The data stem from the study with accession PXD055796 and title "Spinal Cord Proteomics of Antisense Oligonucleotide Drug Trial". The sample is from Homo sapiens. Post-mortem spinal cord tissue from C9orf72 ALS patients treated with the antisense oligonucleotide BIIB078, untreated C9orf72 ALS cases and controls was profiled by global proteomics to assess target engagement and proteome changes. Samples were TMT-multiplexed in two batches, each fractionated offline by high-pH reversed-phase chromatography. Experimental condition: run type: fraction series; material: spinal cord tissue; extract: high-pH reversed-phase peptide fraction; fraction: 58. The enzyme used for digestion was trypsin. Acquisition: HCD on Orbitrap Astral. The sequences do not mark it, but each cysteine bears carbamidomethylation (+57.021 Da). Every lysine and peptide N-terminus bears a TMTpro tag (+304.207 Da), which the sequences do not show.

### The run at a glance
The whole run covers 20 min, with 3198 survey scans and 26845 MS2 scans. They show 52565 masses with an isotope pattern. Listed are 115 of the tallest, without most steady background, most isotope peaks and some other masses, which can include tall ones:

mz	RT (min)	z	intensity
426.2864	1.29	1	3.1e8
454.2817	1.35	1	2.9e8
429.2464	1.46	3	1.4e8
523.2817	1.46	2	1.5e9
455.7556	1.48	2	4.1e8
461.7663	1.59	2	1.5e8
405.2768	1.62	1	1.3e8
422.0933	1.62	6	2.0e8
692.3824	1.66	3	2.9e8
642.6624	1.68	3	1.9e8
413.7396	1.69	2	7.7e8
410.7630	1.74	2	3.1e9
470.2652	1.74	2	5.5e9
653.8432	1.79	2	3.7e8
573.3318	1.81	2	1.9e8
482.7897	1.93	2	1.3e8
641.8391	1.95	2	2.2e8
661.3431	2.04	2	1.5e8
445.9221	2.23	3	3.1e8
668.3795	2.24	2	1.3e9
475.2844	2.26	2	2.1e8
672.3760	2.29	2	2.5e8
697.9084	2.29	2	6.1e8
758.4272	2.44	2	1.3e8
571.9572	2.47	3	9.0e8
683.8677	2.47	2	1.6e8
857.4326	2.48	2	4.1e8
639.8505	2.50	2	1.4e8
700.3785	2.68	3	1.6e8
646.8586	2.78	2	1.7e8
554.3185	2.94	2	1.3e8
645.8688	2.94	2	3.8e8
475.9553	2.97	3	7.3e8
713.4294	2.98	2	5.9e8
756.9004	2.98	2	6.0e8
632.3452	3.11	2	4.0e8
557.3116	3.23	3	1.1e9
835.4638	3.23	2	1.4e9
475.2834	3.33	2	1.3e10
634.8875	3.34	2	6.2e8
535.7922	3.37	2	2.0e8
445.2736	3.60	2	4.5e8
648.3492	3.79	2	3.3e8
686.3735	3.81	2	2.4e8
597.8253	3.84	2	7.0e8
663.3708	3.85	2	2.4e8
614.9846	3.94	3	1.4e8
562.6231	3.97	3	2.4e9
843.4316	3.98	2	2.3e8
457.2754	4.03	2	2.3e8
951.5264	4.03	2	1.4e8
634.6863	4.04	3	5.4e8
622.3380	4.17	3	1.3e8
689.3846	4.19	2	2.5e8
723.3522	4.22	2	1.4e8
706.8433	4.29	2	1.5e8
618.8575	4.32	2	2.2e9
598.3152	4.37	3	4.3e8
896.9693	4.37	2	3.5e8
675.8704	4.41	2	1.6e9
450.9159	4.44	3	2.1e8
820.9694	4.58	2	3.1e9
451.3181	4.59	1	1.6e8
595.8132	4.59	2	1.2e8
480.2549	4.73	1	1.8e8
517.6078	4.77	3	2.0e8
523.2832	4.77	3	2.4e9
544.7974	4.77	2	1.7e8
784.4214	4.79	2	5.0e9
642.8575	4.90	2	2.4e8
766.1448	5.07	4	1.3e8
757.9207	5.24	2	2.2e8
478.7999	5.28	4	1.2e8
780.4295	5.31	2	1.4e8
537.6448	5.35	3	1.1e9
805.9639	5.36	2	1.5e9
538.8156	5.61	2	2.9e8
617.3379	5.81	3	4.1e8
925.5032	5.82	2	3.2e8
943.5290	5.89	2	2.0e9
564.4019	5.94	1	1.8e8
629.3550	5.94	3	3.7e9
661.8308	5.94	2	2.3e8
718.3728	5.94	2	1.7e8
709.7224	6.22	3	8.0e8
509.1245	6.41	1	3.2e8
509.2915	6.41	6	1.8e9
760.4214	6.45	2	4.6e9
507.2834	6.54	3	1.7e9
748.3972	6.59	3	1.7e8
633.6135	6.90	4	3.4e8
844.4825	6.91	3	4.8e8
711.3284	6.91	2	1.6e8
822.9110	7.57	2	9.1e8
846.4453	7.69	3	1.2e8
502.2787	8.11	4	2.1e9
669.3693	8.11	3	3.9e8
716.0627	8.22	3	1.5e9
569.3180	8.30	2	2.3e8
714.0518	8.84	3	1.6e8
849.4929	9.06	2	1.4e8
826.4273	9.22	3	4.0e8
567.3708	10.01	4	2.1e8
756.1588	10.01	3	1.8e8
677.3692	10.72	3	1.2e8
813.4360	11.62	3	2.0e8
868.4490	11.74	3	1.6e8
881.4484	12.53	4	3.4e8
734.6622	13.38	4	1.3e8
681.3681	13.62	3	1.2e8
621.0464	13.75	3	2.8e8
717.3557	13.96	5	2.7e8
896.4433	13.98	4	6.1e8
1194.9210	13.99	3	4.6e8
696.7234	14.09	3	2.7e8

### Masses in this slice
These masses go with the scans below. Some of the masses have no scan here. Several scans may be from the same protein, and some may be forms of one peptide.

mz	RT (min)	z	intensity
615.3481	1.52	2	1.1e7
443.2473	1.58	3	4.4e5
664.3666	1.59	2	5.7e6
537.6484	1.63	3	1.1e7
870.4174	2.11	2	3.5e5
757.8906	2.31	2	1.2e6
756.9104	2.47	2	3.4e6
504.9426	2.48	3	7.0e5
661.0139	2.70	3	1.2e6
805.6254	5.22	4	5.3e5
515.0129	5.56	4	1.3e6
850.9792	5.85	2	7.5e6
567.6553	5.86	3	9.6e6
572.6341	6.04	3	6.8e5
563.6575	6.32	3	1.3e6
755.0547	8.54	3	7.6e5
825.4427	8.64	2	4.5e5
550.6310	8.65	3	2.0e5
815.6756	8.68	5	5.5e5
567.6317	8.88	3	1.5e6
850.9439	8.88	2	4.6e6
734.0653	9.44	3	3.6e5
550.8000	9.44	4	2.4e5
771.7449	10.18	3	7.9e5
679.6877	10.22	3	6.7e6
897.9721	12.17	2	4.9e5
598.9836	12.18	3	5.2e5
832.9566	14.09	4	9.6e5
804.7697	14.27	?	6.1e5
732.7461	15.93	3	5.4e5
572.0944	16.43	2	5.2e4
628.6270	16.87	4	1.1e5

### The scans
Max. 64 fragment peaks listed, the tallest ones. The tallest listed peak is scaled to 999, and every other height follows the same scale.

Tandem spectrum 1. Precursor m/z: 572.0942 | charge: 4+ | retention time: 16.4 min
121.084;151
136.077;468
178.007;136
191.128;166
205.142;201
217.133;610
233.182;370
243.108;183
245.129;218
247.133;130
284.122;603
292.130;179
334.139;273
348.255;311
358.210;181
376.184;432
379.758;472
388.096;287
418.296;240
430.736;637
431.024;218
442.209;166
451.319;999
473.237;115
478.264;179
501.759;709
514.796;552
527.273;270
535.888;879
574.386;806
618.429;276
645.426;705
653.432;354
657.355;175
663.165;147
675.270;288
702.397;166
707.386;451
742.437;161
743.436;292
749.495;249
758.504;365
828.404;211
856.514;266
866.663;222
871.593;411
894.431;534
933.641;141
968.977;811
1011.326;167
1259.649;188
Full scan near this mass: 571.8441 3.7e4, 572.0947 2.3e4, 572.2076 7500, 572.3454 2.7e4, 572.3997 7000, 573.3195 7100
Peak identities: 136.077 -> immonium Y, 358.210 -> int. LPF, 376.184 -> int. FLD, 451.319 -> y1, 473.237 -> int. PFLD, 574.386 -> b3, 645.426 -> b4, 707.386 -> y9^2, 742.437 -> y3, 743.436 -> y3 iso1, 758.504 -> b5, 871.593 -> b6
Likeliest peptide: VLGALLPFLDAQYQK selected as M+1, 90%
From: E3 ubiquitin-protein ligase RNF213 (RNF213, Q63HN8)

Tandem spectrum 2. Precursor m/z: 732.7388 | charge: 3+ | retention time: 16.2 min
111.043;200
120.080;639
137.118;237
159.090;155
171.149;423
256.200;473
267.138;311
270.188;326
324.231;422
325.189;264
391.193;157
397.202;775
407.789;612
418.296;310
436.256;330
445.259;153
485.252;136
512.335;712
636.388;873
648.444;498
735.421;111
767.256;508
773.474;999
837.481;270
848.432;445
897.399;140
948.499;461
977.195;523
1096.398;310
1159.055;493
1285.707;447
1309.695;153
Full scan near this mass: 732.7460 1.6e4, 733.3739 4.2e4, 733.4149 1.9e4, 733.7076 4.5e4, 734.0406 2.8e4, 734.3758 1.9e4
Peak identities: nothing assigned
Likeliest peptide: not identified

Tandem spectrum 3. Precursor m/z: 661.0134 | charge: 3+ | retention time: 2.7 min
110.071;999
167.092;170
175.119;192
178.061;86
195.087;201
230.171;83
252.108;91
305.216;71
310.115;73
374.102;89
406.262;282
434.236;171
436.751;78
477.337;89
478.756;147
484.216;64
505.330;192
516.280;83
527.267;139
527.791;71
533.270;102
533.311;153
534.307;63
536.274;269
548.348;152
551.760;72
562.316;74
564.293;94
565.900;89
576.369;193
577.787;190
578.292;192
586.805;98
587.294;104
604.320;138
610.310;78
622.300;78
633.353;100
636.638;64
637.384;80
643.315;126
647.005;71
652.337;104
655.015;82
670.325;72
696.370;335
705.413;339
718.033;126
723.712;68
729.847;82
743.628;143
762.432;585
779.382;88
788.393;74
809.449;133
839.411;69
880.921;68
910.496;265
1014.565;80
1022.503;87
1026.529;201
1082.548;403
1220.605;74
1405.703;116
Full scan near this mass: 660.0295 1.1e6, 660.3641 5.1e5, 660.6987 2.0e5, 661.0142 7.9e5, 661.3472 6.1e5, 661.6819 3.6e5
Peak identities: 110.071 -> immonium H, 167.092 -> int. GH-28, 175.119 -> y1, 195.087 -> int. GH, 252.108 -> int. GHG, 305.216 -> whole tag, 310.115 -> int. HGD, 406.262 -> b1, 434.236 -> y4, 477.337 -> a2, 478.756 -> b7^2, 505.330 -> b2, 516.280 -> y5-17, 527.267 -> b8-18^2, 533.270 -> y10-17^2, 533.311 -> y5, 536.274 -> b8^2, 576.369 -> b3, 577.787 -> b9-18^2, 578.292 -> b9-18^2 iso1, 586.805 -> b9^2, 610.310 -> y11^2, 655.015 -> precursor-18^3, 696.370 -> y6, 705.413 -> b4, 729.847 -> y14-18^2, 762.432 -> b5, 779.382 -> y15-18^2, 788.393 -> y15^2, 809.449 -> y7, 910.496 -> y8, 1082.548 -> y10
Likeliest peptide: TVAEGHGDTLYVGTTR, 99%
From: Echinoderm microtubule-associated protein-like 2 (EML2, O95834)

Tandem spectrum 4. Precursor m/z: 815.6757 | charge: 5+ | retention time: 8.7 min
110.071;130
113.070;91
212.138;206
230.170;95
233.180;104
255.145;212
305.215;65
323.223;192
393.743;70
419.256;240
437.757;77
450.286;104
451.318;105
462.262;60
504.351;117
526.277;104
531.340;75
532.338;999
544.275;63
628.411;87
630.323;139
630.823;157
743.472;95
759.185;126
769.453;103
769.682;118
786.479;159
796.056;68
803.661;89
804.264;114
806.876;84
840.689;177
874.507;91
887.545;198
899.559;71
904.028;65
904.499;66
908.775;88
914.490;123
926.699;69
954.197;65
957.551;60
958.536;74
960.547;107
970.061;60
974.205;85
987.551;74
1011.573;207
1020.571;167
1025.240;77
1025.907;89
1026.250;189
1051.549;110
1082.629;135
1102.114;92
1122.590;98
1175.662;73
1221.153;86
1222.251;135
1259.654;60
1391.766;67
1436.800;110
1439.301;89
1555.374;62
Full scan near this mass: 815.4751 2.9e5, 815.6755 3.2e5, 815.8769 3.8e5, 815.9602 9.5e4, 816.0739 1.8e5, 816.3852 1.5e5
Peak identities: nothing assigned
Likeliest peptide: unassigned

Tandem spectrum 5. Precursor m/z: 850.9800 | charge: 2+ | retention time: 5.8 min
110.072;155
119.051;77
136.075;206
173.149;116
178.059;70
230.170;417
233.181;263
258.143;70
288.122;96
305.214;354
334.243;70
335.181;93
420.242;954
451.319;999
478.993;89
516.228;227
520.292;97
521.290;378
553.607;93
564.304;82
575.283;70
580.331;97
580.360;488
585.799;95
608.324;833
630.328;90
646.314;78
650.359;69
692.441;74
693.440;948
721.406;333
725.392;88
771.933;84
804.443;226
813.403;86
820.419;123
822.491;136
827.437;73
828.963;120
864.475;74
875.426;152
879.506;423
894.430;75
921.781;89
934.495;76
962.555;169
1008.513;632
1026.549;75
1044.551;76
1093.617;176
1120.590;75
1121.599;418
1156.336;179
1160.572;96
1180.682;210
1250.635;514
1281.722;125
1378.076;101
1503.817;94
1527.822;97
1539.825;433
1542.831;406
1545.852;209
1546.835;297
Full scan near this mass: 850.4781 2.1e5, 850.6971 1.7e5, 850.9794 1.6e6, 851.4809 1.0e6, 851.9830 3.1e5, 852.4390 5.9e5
Peak identities: 305.214 -> whole tag, 420.242 -> b1, 451.319 -> y1, 521.290 -> b2, 580.331 -> a3, 580.360 -> y2, 608.324 -> b3, 693.440 -> y3, 721.406 -> b4, 804.443 -> b5-18, 822.491 -> y4, 879.506 -> y5, 962.555 -> y6-18, 1008.513 -> b7, 1121.599 -> b8, 1180.682 -> y8, 1250.635 -> b9, 1281.722 -> y9
Likeliest peptide: DTSITGELEK, 99%
From: Myosin-11 (MYH11, P35749)

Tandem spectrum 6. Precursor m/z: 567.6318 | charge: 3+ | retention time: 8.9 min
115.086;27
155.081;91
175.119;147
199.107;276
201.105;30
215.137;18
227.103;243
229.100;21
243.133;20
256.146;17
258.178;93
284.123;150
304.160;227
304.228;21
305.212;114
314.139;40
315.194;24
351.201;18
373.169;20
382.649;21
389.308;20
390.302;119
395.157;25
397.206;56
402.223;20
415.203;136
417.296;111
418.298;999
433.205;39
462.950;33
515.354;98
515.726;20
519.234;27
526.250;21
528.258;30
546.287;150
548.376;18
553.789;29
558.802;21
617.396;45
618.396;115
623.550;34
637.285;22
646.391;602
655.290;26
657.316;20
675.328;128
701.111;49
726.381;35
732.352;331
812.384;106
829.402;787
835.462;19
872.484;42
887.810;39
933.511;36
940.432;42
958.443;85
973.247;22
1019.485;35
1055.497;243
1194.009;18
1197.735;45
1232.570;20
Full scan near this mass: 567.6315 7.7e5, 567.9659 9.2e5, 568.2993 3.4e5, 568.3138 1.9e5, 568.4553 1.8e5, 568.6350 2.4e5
Peak identities: 155.081 -> int. PG, 175.119 -> y1, 199.107 -> int. PE-28, 201.105 -> int. PM-28, 215.137 -> int. EL-28, 227.103 -> int. PE, 229.100 -> int. PM, 243.133 -> int. EL, 284.123 -> int. EPG, 304.160 -> y2, 305.212 -> whole tag, 390.302 -> a1, 397.206 -> int. PGEL, 415.203 -> y7^2, 418.298 -> b1, 433.205 -> y3, 515.354 -> b2, 526.250 -> int. PGELE, 528.258 -> y9^2, 546.287 -> y4, 618.396 -> a3, 646.391 -> b3, 655.290 -> int. PGELEE, 657.316 -> y5-18, 675.328 -> y5, 732.352 -> y6, 812.384 -> y7-17, 829.402 -> y7, 872.484 -> b5, 940.432 -> y8-18, 958.443 -> y8, 1055.497 -> y9
Likeliest peptide: LPMPEPGELEER, 99%
From: Formin-like protein 2 (FMNL2, Q96PY5)

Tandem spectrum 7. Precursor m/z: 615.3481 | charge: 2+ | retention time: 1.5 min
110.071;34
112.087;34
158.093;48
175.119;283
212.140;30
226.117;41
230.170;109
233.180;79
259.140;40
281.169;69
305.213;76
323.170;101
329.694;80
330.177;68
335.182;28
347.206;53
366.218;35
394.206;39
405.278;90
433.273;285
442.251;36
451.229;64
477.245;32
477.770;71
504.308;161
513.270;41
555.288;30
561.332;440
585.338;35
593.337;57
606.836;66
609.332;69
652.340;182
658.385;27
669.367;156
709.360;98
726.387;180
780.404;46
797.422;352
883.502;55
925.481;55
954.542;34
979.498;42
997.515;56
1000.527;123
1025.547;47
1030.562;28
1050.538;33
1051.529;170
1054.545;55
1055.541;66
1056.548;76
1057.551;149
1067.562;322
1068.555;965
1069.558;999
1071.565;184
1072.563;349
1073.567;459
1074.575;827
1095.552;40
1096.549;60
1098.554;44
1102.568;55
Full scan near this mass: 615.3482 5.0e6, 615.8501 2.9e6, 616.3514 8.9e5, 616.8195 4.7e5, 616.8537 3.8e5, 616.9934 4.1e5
Peak identities: 112.087 -> immonium R-17, 158.093 -> y1-17, 175.119 -> y1, 226.117 -> int. AGP, 259.140 -> y2-17, 305.213 -> whole tag, 323.170 -> int. PPQ, 330.177 -> y3-17, 335.182 -> y6^2, 347.206 -> y3, 394.206 -> int. PPQA, 405.278 -> a1, 433.273 -> b1, 504.308 -> b2, 555.288 -> y5-17, 561.332 -> b3, 606.836 -> precursor-17^2, 652.340 -> y6-17, 658.385 -> b4, 669.367 -> y6, 709.360 -> y7-17, 726.387 -> y7, 780.404 -> y8-17, 797.422 -> y8, 883.502 -> b6, 954.542 -> b7
Likeliest peptide: QAGPPQATR, 99%
From: Synapsin-1 (SYN1, P17600)

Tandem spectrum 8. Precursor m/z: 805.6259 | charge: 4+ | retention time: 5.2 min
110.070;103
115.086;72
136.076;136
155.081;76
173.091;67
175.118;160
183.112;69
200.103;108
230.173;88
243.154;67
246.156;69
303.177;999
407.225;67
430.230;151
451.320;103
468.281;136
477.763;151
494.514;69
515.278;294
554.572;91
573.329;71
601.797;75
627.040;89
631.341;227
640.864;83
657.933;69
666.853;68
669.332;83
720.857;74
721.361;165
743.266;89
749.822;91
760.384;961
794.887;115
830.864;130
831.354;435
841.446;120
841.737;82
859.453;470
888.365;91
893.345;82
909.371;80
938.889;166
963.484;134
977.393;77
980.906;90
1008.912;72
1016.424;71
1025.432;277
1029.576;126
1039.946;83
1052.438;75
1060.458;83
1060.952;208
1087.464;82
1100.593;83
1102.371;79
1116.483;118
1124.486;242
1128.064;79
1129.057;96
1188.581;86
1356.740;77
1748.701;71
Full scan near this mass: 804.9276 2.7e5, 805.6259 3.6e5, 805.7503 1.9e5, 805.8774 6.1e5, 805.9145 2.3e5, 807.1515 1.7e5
Peak identities: 110.070 -> immonium H, 136.076 -> immonium Y, 155.081 -> int. AT-18, 173.091 -> int. AT, 175.118 -> y1, 200.103 -> int. GAA, 303.177 -> y2, 468.281 -> b1, 631.341 -> b2, 760.384 -> b3, 830.864 -> y13^2, 841.446 -> b4-18, 859.453 -> b4, 888.365 -> y14^2, 938.889 -> y15^2, 980.906 -> y16-17^2, 1016.424 -> y17-17^2, 1029.576 -> b6, 1060.458 -> y18^2, 1060.952 -> y18^2 iso1, 1087.464 -> y19-17^2, 1100.593 -> b7, 1124.486 -> y20^2
Likeliest peptide: YYEVLGAAATTDYNNNHEGREEDQR, 99%
From: Large proline-rich protein BAG6 (BAG6, P46379)

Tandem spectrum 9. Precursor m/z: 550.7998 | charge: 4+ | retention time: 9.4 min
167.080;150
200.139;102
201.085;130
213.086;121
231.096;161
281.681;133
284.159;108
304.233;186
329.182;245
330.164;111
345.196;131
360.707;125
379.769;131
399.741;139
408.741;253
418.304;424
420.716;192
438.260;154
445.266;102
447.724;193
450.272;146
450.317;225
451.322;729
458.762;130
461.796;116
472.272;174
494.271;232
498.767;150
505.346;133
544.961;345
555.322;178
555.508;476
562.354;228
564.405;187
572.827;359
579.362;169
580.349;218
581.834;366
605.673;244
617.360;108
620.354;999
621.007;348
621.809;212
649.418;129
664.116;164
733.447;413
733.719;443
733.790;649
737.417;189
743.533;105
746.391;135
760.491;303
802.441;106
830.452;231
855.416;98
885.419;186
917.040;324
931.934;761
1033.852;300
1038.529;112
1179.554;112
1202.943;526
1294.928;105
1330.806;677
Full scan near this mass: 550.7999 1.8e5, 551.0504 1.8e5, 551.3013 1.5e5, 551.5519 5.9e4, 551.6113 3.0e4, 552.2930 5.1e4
Peak identities: 281.681 -> y2-18^2, 418.304 -> b1, 451.322 -> y1, 562.354 -> y2-18, 620.354 -> b3, 733.447 -> b4, 1038.529 -> y6
Likeliest peptide: ISDLTTNLAEEEEK, 90%
From: Myosin-11 (MYH11, P35749)

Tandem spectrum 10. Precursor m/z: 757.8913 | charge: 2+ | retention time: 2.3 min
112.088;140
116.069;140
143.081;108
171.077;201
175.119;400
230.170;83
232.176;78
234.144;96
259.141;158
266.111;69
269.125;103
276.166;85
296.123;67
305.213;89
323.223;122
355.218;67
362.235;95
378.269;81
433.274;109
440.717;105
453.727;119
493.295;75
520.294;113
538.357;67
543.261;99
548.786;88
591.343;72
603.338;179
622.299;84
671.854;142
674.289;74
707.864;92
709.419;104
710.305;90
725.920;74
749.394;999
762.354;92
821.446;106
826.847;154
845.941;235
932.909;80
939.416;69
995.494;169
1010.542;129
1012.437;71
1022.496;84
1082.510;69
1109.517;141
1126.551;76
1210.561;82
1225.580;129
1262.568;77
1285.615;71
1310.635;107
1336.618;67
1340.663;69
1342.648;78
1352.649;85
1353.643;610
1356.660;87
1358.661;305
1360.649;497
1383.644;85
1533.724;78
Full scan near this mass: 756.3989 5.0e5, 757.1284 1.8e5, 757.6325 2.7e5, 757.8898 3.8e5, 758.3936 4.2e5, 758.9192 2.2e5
Peak identities: 112.088 -> immonium R-17, 175.119 -> y1, 259.141 -> y2-17, 276.166 -> y2, 305.213 -> whole tag, 378.269 -> a1, 493.295 -> b2, 520.294 -> y4, 749.394 -> y7, 995.494 -> b8, 1022.496 -> y10, 1109.517 -> y11, 1126.551 -> b9, 1340.663 -> b11
Likeliest peptide: TSTGDGTAMITR, 99%
From: Succinate dehydrogenase [ubiquinone] flavoprotein subunit, mitochondrial (SDHA, P31040)

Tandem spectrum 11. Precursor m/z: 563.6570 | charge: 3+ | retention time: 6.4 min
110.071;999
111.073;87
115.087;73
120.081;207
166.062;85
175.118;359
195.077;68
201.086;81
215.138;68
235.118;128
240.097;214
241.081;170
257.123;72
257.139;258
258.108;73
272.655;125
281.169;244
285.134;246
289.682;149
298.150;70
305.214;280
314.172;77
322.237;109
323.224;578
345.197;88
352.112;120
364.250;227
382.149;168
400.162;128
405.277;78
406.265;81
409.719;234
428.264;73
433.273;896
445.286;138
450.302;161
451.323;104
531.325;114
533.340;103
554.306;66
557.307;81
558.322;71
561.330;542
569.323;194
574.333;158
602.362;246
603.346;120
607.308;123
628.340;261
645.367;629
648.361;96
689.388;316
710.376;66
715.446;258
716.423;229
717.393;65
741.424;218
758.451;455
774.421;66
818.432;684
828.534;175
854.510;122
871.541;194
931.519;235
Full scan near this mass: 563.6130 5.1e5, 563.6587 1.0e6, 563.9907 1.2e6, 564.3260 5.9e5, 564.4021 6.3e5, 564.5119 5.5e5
Peak identities: 175.118 -> y1, 201.086 -> int. AE, 240.097 -> int. QE-18, 257.123 -> int. QQ, 258.108 -> int. QE, 305.214 -> whole tag, 314.172 -> int. IAE, 405.277 -> a1, 428.264 -> y3-17, 433.273 -> b1, 445.286 -> y3, 533.340 -> a2, 557.307 -> y4-17, 561.330 -> b2, 574.333 -> y4, 628.340 -> y5-17, 645.367 -> y5, 689.388 -> b3, 741.424 -> y6-17, 758.451 -> y6, 818.432 -> b4, 854.510 -> y7-17, 871.541 -> y7, 931.519 -> b5
Likeliest peptide: QQQELIAELR[+0.9840]R, 85%; something unlisted, 15%
From: Formin-like protein 2 (FMNL2, Q96PY5) (or a close relative)

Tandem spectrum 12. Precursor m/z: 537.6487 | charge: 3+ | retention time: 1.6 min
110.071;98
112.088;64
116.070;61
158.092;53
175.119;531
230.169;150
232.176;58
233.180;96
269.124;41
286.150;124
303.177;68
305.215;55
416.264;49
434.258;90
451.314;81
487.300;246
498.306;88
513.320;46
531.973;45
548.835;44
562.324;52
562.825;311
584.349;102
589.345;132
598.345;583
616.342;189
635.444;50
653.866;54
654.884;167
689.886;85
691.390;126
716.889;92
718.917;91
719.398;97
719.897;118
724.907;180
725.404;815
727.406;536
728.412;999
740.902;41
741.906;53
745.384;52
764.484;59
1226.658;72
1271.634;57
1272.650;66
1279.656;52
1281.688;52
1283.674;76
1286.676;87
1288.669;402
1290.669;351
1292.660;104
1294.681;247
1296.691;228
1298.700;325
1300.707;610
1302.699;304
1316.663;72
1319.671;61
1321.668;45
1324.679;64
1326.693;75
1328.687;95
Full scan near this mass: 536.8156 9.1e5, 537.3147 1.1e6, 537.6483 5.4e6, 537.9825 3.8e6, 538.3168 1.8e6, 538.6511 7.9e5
Peak identities: 112.088 -> immonium R-17, 158.092 -> y1-17, 175.119 -> y1, 286.150 -> y2-17, 303.177 -> y2, 305.215 -> whole tag, 416.264 -> y3, 434.258 -> b1, 487.300 -> y4, 498.306 -> b3^2, 531.973 -> precursor-17^3, 562.825 -> b4^2, 589.345 -> y7^2, 598.345 -> b5^2, 616.342 -> y5, 654.884 -> b6^2, 691.390 -> int. KEE, 718.917 -> b7^2, 745.384 -> y6
Likeliest peptide: EKEEAIQR, 99%
From: Formin-like protein 2 (FMNL2, Q96PY5)

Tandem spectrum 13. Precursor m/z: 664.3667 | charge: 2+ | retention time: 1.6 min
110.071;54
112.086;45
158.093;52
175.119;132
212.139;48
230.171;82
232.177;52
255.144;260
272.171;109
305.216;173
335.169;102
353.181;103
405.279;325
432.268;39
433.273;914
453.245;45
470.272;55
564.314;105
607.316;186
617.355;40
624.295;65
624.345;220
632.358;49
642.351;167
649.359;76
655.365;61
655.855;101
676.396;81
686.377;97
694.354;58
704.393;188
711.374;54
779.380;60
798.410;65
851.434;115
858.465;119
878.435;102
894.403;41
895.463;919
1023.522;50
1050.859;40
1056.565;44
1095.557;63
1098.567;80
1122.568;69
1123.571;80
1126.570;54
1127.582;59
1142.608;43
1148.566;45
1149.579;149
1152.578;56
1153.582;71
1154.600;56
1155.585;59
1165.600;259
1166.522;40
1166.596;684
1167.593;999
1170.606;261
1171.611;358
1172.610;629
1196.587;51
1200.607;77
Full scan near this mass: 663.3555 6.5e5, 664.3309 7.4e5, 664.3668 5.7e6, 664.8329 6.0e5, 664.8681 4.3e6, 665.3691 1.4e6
Peak identities: 112.086 -> immonium R-17, 158.093 -> y1-17, 175.119 -> y1, 255.144 -> y2-17, 272.171 -> y2, 305.216 -> whole tag, 353.181 -> int. PGPT, 405.279 -> a1, 433.273 -> b1, 453.245 -> y4-17, 470.272 -> y4, 607.316 -> y6-17, 617.355 -> b3, 624.345 -> y6, 655.365 -> precursor-18^2, 655.855 -> precursor-17^2, 676.396 -> a4, 686.377 -> b4-18, 694.354 -> y7-17, 704.393 -> b4, 711.374 -> y7, 798.410 -> y8, 858.465 -> b6, 878.435 -> y9-17, 895.463 -> y9, 1056.565 -> b8
Likeliest peptide: QPSSPGPTPR, 99%
From: Alpha-1-syntrophin (SNTA1, Q13424)

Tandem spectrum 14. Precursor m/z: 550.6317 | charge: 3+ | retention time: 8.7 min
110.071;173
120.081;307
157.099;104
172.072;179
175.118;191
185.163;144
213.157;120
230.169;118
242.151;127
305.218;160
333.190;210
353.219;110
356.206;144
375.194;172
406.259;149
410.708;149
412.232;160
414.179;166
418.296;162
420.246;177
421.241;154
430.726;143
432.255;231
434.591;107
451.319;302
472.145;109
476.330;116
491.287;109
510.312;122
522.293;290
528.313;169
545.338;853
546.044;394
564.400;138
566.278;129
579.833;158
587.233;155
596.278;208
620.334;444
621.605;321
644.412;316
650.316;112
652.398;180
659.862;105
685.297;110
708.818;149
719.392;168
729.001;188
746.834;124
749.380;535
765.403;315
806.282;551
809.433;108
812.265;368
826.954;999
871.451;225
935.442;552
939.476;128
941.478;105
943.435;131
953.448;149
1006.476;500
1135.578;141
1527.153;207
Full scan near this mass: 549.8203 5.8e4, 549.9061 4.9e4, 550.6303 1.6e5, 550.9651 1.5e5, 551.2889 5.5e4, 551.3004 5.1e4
Peak identities: 175.118 -> y1, 333.190 -> y3, 432.255 -> y4, 491.287 -> b1, 528.313 -> y5-17, 545.338 -> y5, 620.334 -> b2, 644.412 -> y6, 749.380 -> b3, 935.442 -> b5, 1006.476 -> b6
Likeliest peptide: WEEADAVIVSAR, 99%
From: Ceramide synthase (TLCD3B, Q71RH2)

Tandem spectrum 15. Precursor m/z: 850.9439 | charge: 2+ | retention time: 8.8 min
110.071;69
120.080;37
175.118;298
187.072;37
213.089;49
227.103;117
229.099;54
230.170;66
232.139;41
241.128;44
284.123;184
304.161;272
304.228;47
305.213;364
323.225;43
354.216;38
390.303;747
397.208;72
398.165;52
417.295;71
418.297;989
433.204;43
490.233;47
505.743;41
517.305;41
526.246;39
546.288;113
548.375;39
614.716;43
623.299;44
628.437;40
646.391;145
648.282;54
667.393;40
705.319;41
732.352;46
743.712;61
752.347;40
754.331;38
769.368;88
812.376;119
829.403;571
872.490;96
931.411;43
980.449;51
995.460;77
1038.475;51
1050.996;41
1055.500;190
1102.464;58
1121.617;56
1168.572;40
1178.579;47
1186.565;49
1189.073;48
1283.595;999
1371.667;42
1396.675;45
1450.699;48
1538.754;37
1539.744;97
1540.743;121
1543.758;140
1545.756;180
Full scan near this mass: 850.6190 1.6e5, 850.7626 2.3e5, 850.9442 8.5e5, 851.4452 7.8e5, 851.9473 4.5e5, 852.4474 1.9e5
The same neutral mass as scan 6, in a different charge state and at about the same time. The peaks in common include scan 6's b5, y1, y2, y3, y4, y6, y7 and y9.
Peak identities: 175.118 -> y1, 187.072 -> int. GE, 227.103 -> int. PE, 229.099 -> int. PM, 284.123 -> int. EPG, 304.161 -> y2, 305.213 -> whole tag, 390.303 -> a1, 397.208 -> int. PGEL, 418.297 -> b1, 433.204 -> y3, 546.288 -> y4, 623.299 -> int. PEPGEL, 646.391 -> b3, 732.352 -> y6, 812.376 -> y7-17, 829.403 -> y7, 872.490 -> b5, 1038.475 -> y9-17, 1055.500 -> y9, 1283.595 -> y11
Likeliest peptide: LPMPEPGELEER, 99%
From: Formin-like protein 2 (FMNL2, Q96PY5)

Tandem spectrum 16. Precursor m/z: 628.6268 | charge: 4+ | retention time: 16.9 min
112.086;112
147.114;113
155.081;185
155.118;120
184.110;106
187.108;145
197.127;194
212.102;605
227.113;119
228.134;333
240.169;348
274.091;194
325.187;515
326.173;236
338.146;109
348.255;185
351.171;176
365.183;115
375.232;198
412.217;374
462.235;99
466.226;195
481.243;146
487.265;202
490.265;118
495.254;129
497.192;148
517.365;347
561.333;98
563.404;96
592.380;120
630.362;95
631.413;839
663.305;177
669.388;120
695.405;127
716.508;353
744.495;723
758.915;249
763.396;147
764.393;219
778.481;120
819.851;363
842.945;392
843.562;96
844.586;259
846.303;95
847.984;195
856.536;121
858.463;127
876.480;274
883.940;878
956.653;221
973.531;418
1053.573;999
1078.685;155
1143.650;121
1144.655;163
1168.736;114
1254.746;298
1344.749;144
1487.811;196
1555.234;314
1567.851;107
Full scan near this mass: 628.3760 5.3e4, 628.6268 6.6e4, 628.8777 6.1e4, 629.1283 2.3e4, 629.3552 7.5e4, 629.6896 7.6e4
Peak identities: 112.086 -> immonium R-17, 325.187 -> int. LPN, 326.173 -> int. PID, 375.232 -> y3, 412.217 -> int. PNLS, 487.265 -> y9^2, 517.365 -> b2, 561.333 -> y5, 630.362 -> y6-18, 631.413 -> b3, 744.495 -> b4, 763.396 -> y7, 764.393 -> y7 iso1, 843.562 -> b5, 858.463 -> y8-18, 876.480 -> y8, 956.653 -> b6, 973.531 -> y9, 1143.650 -> y11, 1144.655 -> y11 iso1
Likeliest peptide: VLNLVLPNLSLGPIDSSVLSR selected as M+1, 98%
From: Monoglyceride lipase (MGLL, Q99685)

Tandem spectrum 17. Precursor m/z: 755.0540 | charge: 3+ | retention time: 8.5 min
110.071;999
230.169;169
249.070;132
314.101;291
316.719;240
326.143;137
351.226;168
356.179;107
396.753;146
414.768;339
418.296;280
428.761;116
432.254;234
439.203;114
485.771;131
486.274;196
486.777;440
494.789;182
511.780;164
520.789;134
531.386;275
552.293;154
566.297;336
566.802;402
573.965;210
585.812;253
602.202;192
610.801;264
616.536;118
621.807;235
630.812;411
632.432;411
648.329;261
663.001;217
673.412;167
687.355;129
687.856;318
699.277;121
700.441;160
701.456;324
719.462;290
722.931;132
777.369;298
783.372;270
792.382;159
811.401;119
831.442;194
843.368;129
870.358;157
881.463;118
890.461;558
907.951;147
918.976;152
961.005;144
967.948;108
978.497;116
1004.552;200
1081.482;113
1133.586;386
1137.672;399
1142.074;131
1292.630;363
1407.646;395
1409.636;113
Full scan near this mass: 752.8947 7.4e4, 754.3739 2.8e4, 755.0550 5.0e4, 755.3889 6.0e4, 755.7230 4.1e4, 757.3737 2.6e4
Peak identities: 110.071 -> immonium H, 326.143 -> int. TSH, 418.296 -> b1, 428.761 -> b5^2, 432.254 -> y4, 486.274 -> b6^2, 531.386 -> b2, 566.297 -> b7^2, 566.802 -> y10^2, 621.807 -> b8-18^2, 630.812 -> b8^2, 632.432 -> b3, 648.329 -> y6, 687.355 -> b9^2, 701.456 -> b4-18, 719.462 -> b4, 777.369 -> y7, 890.461 -> y8, 1292.630 -> y11, 1407.646 -> y12
Likeliest peptide: LLTSHDCEILESEVTGR, 99%
From: E3 ubiquitin-protein ligase RNF213 (RNF213, Q63HN8)

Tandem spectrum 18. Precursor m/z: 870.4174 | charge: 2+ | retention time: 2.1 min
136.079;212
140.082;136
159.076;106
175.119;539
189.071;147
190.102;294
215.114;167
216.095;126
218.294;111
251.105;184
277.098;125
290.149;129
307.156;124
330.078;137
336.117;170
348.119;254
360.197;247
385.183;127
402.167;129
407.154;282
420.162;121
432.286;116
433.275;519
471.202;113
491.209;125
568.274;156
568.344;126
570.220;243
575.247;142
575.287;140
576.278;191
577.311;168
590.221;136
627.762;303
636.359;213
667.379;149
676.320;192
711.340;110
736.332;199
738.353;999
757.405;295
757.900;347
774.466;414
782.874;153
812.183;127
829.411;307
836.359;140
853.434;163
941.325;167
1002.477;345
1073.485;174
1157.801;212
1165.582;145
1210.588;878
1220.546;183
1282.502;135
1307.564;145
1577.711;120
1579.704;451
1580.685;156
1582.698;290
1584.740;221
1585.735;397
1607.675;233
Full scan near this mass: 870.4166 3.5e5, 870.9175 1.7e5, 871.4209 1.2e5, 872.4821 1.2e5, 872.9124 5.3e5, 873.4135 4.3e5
Peak identities: 136.079 -> immonium Y, 175.119 -> y1, 215.114 -> y2-17, 336.117 -> int. GYD, 360.197 -> y3, 407.154 -> int. AGYD, 433.275 -> b1, 568.344 -> a2, 575.287 -> y5, 667.379 -> b3, 738.353 -> y6, 836.359 -> y7-17, 1002.477 -> b6, 1073.485 -> y9, 1307.564 -> y11
Likeliest peptide: QYAGYDYSQQGR, 99%
From: Protein YIPF5 (YIPF5, Q969M3)

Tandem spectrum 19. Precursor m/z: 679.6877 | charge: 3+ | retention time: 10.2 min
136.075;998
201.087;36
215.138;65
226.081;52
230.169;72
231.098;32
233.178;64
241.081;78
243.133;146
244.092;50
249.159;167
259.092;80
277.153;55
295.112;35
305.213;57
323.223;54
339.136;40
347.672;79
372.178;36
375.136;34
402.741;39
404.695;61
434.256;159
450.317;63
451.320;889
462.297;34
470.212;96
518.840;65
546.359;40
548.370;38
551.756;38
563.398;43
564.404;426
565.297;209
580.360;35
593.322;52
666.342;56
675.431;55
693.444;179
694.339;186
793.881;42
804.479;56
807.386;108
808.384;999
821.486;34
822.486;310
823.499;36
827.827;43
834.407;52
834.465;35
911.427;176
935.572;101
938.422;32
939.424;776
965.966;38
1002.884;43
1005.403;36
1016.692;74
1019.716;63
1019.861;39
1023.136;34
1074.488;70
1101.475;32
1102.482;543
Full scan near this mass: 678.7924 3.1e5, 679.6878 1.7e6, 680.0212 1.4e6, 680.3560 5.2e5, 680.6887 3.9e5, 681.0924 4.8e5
Peak identities: 136.075 -> immonium Y, 215.138 -> int. IE-28, 226.081 -> int. EN-18, 231.098 -> int. EE-28, 241.081 -> int. EE-18, 243.133 -> int. IE, 244.092 -> int. EN, 249.159 -> int. YI-28, 259.092 -> int. EE, 277.153 -> int. YI, 295.112 -> int. MY, 305.213 -> whole tag, 372.178 -> int. IEE, 375.136 -> int. MEN, 402.741 -> y4-18^2, 434.256 -> b1, 451.320 -> y1, 564.404 -> y2, 565.297 -> b2, 666.342 -> a3, 675.431 -> y3-18, 693.444 -> y3, 694.339 -> b3, 793.881 -> y10-17^2, 804.479 -> y4-18, 808.384 -> b4, 822.486 -> y4, 911.427 -> a5, 935.572 -> y5, 939.424 -> b5, 1074.488 -> a6, 1102.482 -> b6
Likeliest peptide: EMENMYIEELK, 99%
From: Calcium-dependent secretion activator 1 (CADPS, Q9ULU8)

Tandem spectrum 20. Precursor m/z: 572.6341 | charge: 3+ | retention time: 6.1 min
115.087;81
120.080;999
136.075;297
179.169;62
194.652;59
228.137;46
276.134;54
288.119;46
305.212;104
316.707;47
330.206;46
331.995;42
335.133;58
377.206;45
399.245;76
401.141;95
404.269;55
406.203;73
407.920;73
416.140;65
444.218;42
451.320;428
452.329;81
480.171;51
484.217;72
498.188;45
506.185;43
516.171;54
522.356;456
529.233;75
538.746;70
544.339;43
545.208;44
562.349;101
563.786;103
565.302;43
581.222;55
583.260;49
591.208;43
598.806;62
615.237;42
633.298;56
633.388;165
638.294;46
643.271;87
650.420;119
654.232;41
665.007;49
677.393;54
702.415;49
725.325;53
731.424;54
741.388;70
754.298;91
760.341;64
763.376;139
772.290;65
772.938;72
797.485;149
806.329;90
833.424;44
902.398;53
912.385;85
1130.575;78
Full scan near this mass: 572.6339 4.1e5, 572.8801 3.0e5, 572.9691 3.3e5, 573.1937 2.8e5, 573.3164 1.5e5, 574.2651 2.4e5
Peak identities: nothing assigned
Likeliest peptide: unidentified

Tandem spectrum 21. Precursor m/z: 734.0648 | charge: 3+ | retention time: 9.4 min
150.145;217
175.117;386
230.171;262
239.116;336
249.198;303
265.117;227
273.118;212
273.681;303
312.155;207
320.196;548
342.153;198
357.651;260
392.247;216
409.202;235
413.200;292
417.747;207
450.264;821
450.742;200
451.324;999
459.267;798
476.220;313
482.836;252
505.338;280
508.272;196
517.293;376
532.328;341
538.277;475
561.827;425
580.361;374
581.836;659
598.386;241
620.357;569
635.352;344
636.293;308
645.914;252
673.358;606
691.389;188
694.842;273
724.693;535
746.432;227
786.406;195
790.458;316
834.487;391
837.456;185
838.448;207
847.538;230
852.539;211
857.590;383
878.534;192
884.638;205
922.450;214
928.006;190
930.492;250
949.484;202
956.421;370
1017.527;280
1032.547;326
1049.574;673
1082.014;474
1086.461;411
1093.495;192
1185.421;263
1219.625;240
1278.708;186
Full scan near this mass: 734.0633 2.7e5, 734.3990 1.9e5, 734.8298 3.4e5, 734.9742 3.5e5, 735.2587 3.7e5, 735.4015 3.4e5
Peak identities: 451.324 -> y1, 580.361 -> y2, 620.357 -> b3, 691.389 -> y3-18, 834.487 -> b5, 838.448 -> y4, 949.484 -> y5-18, 1032.547 -> b7-17, 1049.574 -> b7
Likeliest peptide: ISDLTTNLAEEEEK, 98%
From: Myosin-11 (MYH11, P35749)

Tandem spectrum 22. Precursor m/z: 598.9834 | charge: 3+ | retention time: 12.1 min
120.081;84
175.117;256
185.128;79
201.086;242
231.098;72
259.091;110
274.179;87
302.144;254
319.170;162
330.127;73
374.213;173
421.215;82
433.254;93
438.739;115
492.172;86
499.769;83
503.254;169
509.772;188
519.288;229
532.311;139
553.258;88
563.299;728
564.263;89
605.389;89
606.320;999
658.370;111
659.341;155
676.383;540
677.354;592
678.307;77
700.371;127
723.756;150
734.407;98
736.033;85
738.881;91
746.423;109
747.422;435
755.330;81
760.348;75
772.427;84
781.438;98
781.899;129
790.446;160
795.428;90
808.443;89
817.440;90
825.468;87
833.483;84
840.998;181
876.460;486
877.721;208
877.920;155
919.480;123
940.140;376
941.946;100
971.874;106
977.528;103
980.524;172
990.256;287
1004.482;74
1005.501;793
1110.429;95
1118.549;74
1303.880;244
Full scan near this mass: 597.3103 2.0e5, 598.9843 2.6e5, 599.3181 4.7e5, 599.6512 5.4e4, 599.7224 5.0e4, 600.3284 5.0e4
Peak identities: 175.117 -> y1, 185.128 -> int. LA, 201.086 -> int. AE, 231.098 -> int. EE-28, 259.091 -> int. EE, 302.144 -> y3-17, 319.170 -> y3, 330.127 -> int. AEE, 519.288 -> y5, 563.299 -> b2, 606.320 -> y6, 658.370 -> b3-18, 659.341 -> y7-18, 676.383 -> b3, 677.354 -> y7, 747.422 -> b4, 772.427 -> y8-18, 790.446 -> y8, 876.460 -> b5, 919.480 -> y9, 1005.501 -> b6
Likeliest peptide: EELAEELASSLSGR, 99%
From: Myosin-11 (MYH11, P35749)

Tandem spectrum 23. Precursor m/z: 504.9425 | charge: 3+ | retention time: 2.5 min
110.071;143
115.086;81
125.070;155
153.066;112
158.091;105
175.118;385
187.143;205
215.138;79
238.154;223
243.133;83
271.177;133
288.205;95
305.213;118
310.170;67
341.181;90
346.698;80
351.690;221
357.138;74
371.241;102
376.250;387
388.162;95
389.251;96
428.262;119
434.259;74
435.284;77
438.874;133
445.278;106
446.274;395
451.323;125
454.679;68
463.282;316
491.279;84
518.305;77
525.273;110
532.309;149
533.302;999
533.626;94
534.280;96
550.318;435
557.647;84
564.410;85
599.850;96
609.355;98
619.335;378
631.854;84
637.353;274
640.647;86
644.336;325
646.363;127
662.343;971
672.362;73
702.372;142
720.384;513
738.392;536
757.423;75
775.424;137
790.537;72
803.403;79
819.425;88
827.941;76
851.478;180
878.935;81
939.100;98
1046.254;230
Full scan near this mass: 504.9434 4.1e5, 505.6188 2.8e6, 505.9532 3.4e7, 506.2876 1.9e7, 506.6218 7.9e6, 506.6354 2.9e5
Peak identities: 158.091 -> y1-17, 175.118 -> y1, 187.143 -> int. TL-28, 215.138 -> int. TL, 243.133 -> int. LE, 271.177 -> y2-17, 288.205 -> y2, 305.213 -> whole tag, 371.241 -> y3-18, 376.250 -> b1, 389.251 -> y3, 428.262 -> y4-18, 435.284 -> a2, 445.278 -> b2-18, 446.274 -> y4, 463.282 -> b2, 532.309 -> b3-18, 533.302 -> y5, 550.318 -> b3, 609.355 -> a4, 619.335 -> b4-18, 637.353 -> b4, 644.336 -> y6-18, 662.343 -> y6, 720.384 -> b5-18, 738.392 -> b5, 757.423 -> y7-18, 775.424 -> y7, 851.478 -> b6
Likeliest peptide: ASSSTLESGTLR, 99%
From: Tubby protein homolog (TUB, P50607)

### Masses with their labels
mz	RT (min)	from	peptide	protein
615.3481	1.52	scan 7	QAGPPQATR	SYN1
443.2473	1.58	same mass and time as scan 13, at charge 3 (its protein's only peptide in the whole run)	QPSSPGPTPR	SNTA1 (rests on one peptide)
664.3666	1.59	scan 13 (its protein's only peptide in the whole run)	QPSSPGPTPR	SNTA1 (rests on one peptide)
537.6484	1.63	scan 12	EKEEAIQR	FMNL2
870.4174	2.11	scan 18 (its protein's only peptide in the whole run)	QYAGYDYSQQGR	YIPF5 (rests on one peptide)
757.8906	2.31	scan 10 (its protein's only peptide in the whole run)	TSTGDGTAMITR	SDHA (rests on one peptide)
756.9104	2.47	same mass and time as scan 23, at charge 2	ASSSTLESGTLR	TUB
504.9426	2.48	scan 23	ASSSTLESGTLR	TUB
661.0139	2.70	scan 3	TVAEGHGDTLYVGTTR	EML2
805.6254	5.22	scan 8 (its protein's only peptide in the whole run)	YYEVLGAAATTDYNNNHEGREEDQR	BAG6 (rests on one peptide)
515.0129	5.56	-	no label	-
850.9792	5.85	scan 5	DTSITGELEK	MYH11
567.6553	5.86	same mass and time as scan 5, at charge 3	DTSITGELEK	MYH11
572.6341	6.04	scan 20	no label	-
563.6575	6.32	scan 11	QQQELIAELR[+0.9840]R	FMNL2 (or a close relative)
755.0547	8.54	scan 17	LLTSHDCEILESEVTGR	RNF213
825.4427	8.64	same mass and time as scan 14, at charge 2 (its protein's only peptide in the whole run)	WEEADAVIVSAR	TLCD3B (rests on one peptide)
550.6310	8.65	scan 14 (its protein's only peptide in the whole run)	WEEADAVIVSAR	TLCD3B (rests on one peptide)
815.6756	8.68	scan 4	no label	-
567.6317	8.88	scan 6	LPMPEPGELEER	FMNL2
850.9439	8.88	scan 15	LPMPEPGELEER	FMNL2
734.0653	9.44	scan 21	ISDLTTNLAEEEEK	MYH11
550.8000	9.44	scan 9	ISDLTTNLAEEEEK	MYH11
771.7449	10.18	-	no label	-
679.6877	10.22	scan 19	EMENMYIEELK	CADPS
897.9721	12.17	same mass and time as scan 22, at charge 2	EELAEELASSLSGR	MYH11
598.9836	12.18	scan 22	EELAEELASSLSGR	MYH11
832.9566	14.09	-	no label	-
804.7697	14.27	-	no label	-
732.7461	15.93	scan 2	no label	-
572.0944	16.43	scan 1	VLGALLPFLDAQYQK selected as M+1	RNF213
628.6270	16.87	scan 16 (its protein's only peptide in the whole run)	VLNLVLPNLSLGPIDSSVLSR selected as M+1	MGLL (rests on one peptide)

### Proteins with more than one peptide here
- Scans 1 and 17: 2 peptides of E3 ubiquitin-protein ligase RNF213 (RNF213, Q63HN8). These scans cover residues 2035-2049 and 3324-3340 of its 5207 residues.
- Scans 5, 9, 21 and 22: 3 peptides of Myosin-11 (MYH11, P35749). These scans cover residues 207-216, 1008-1021 and 1711-1724 of its 1972 residues.
- Scans 6, 11, 12 and 15: 3 peptides of Formin-like protein 2 (FMNL2, Q96PY5). These scans cover residues 23-34, 457-464 and 1024-1034 of its 1086 residues. 1 of the peptides could also come from a close relative.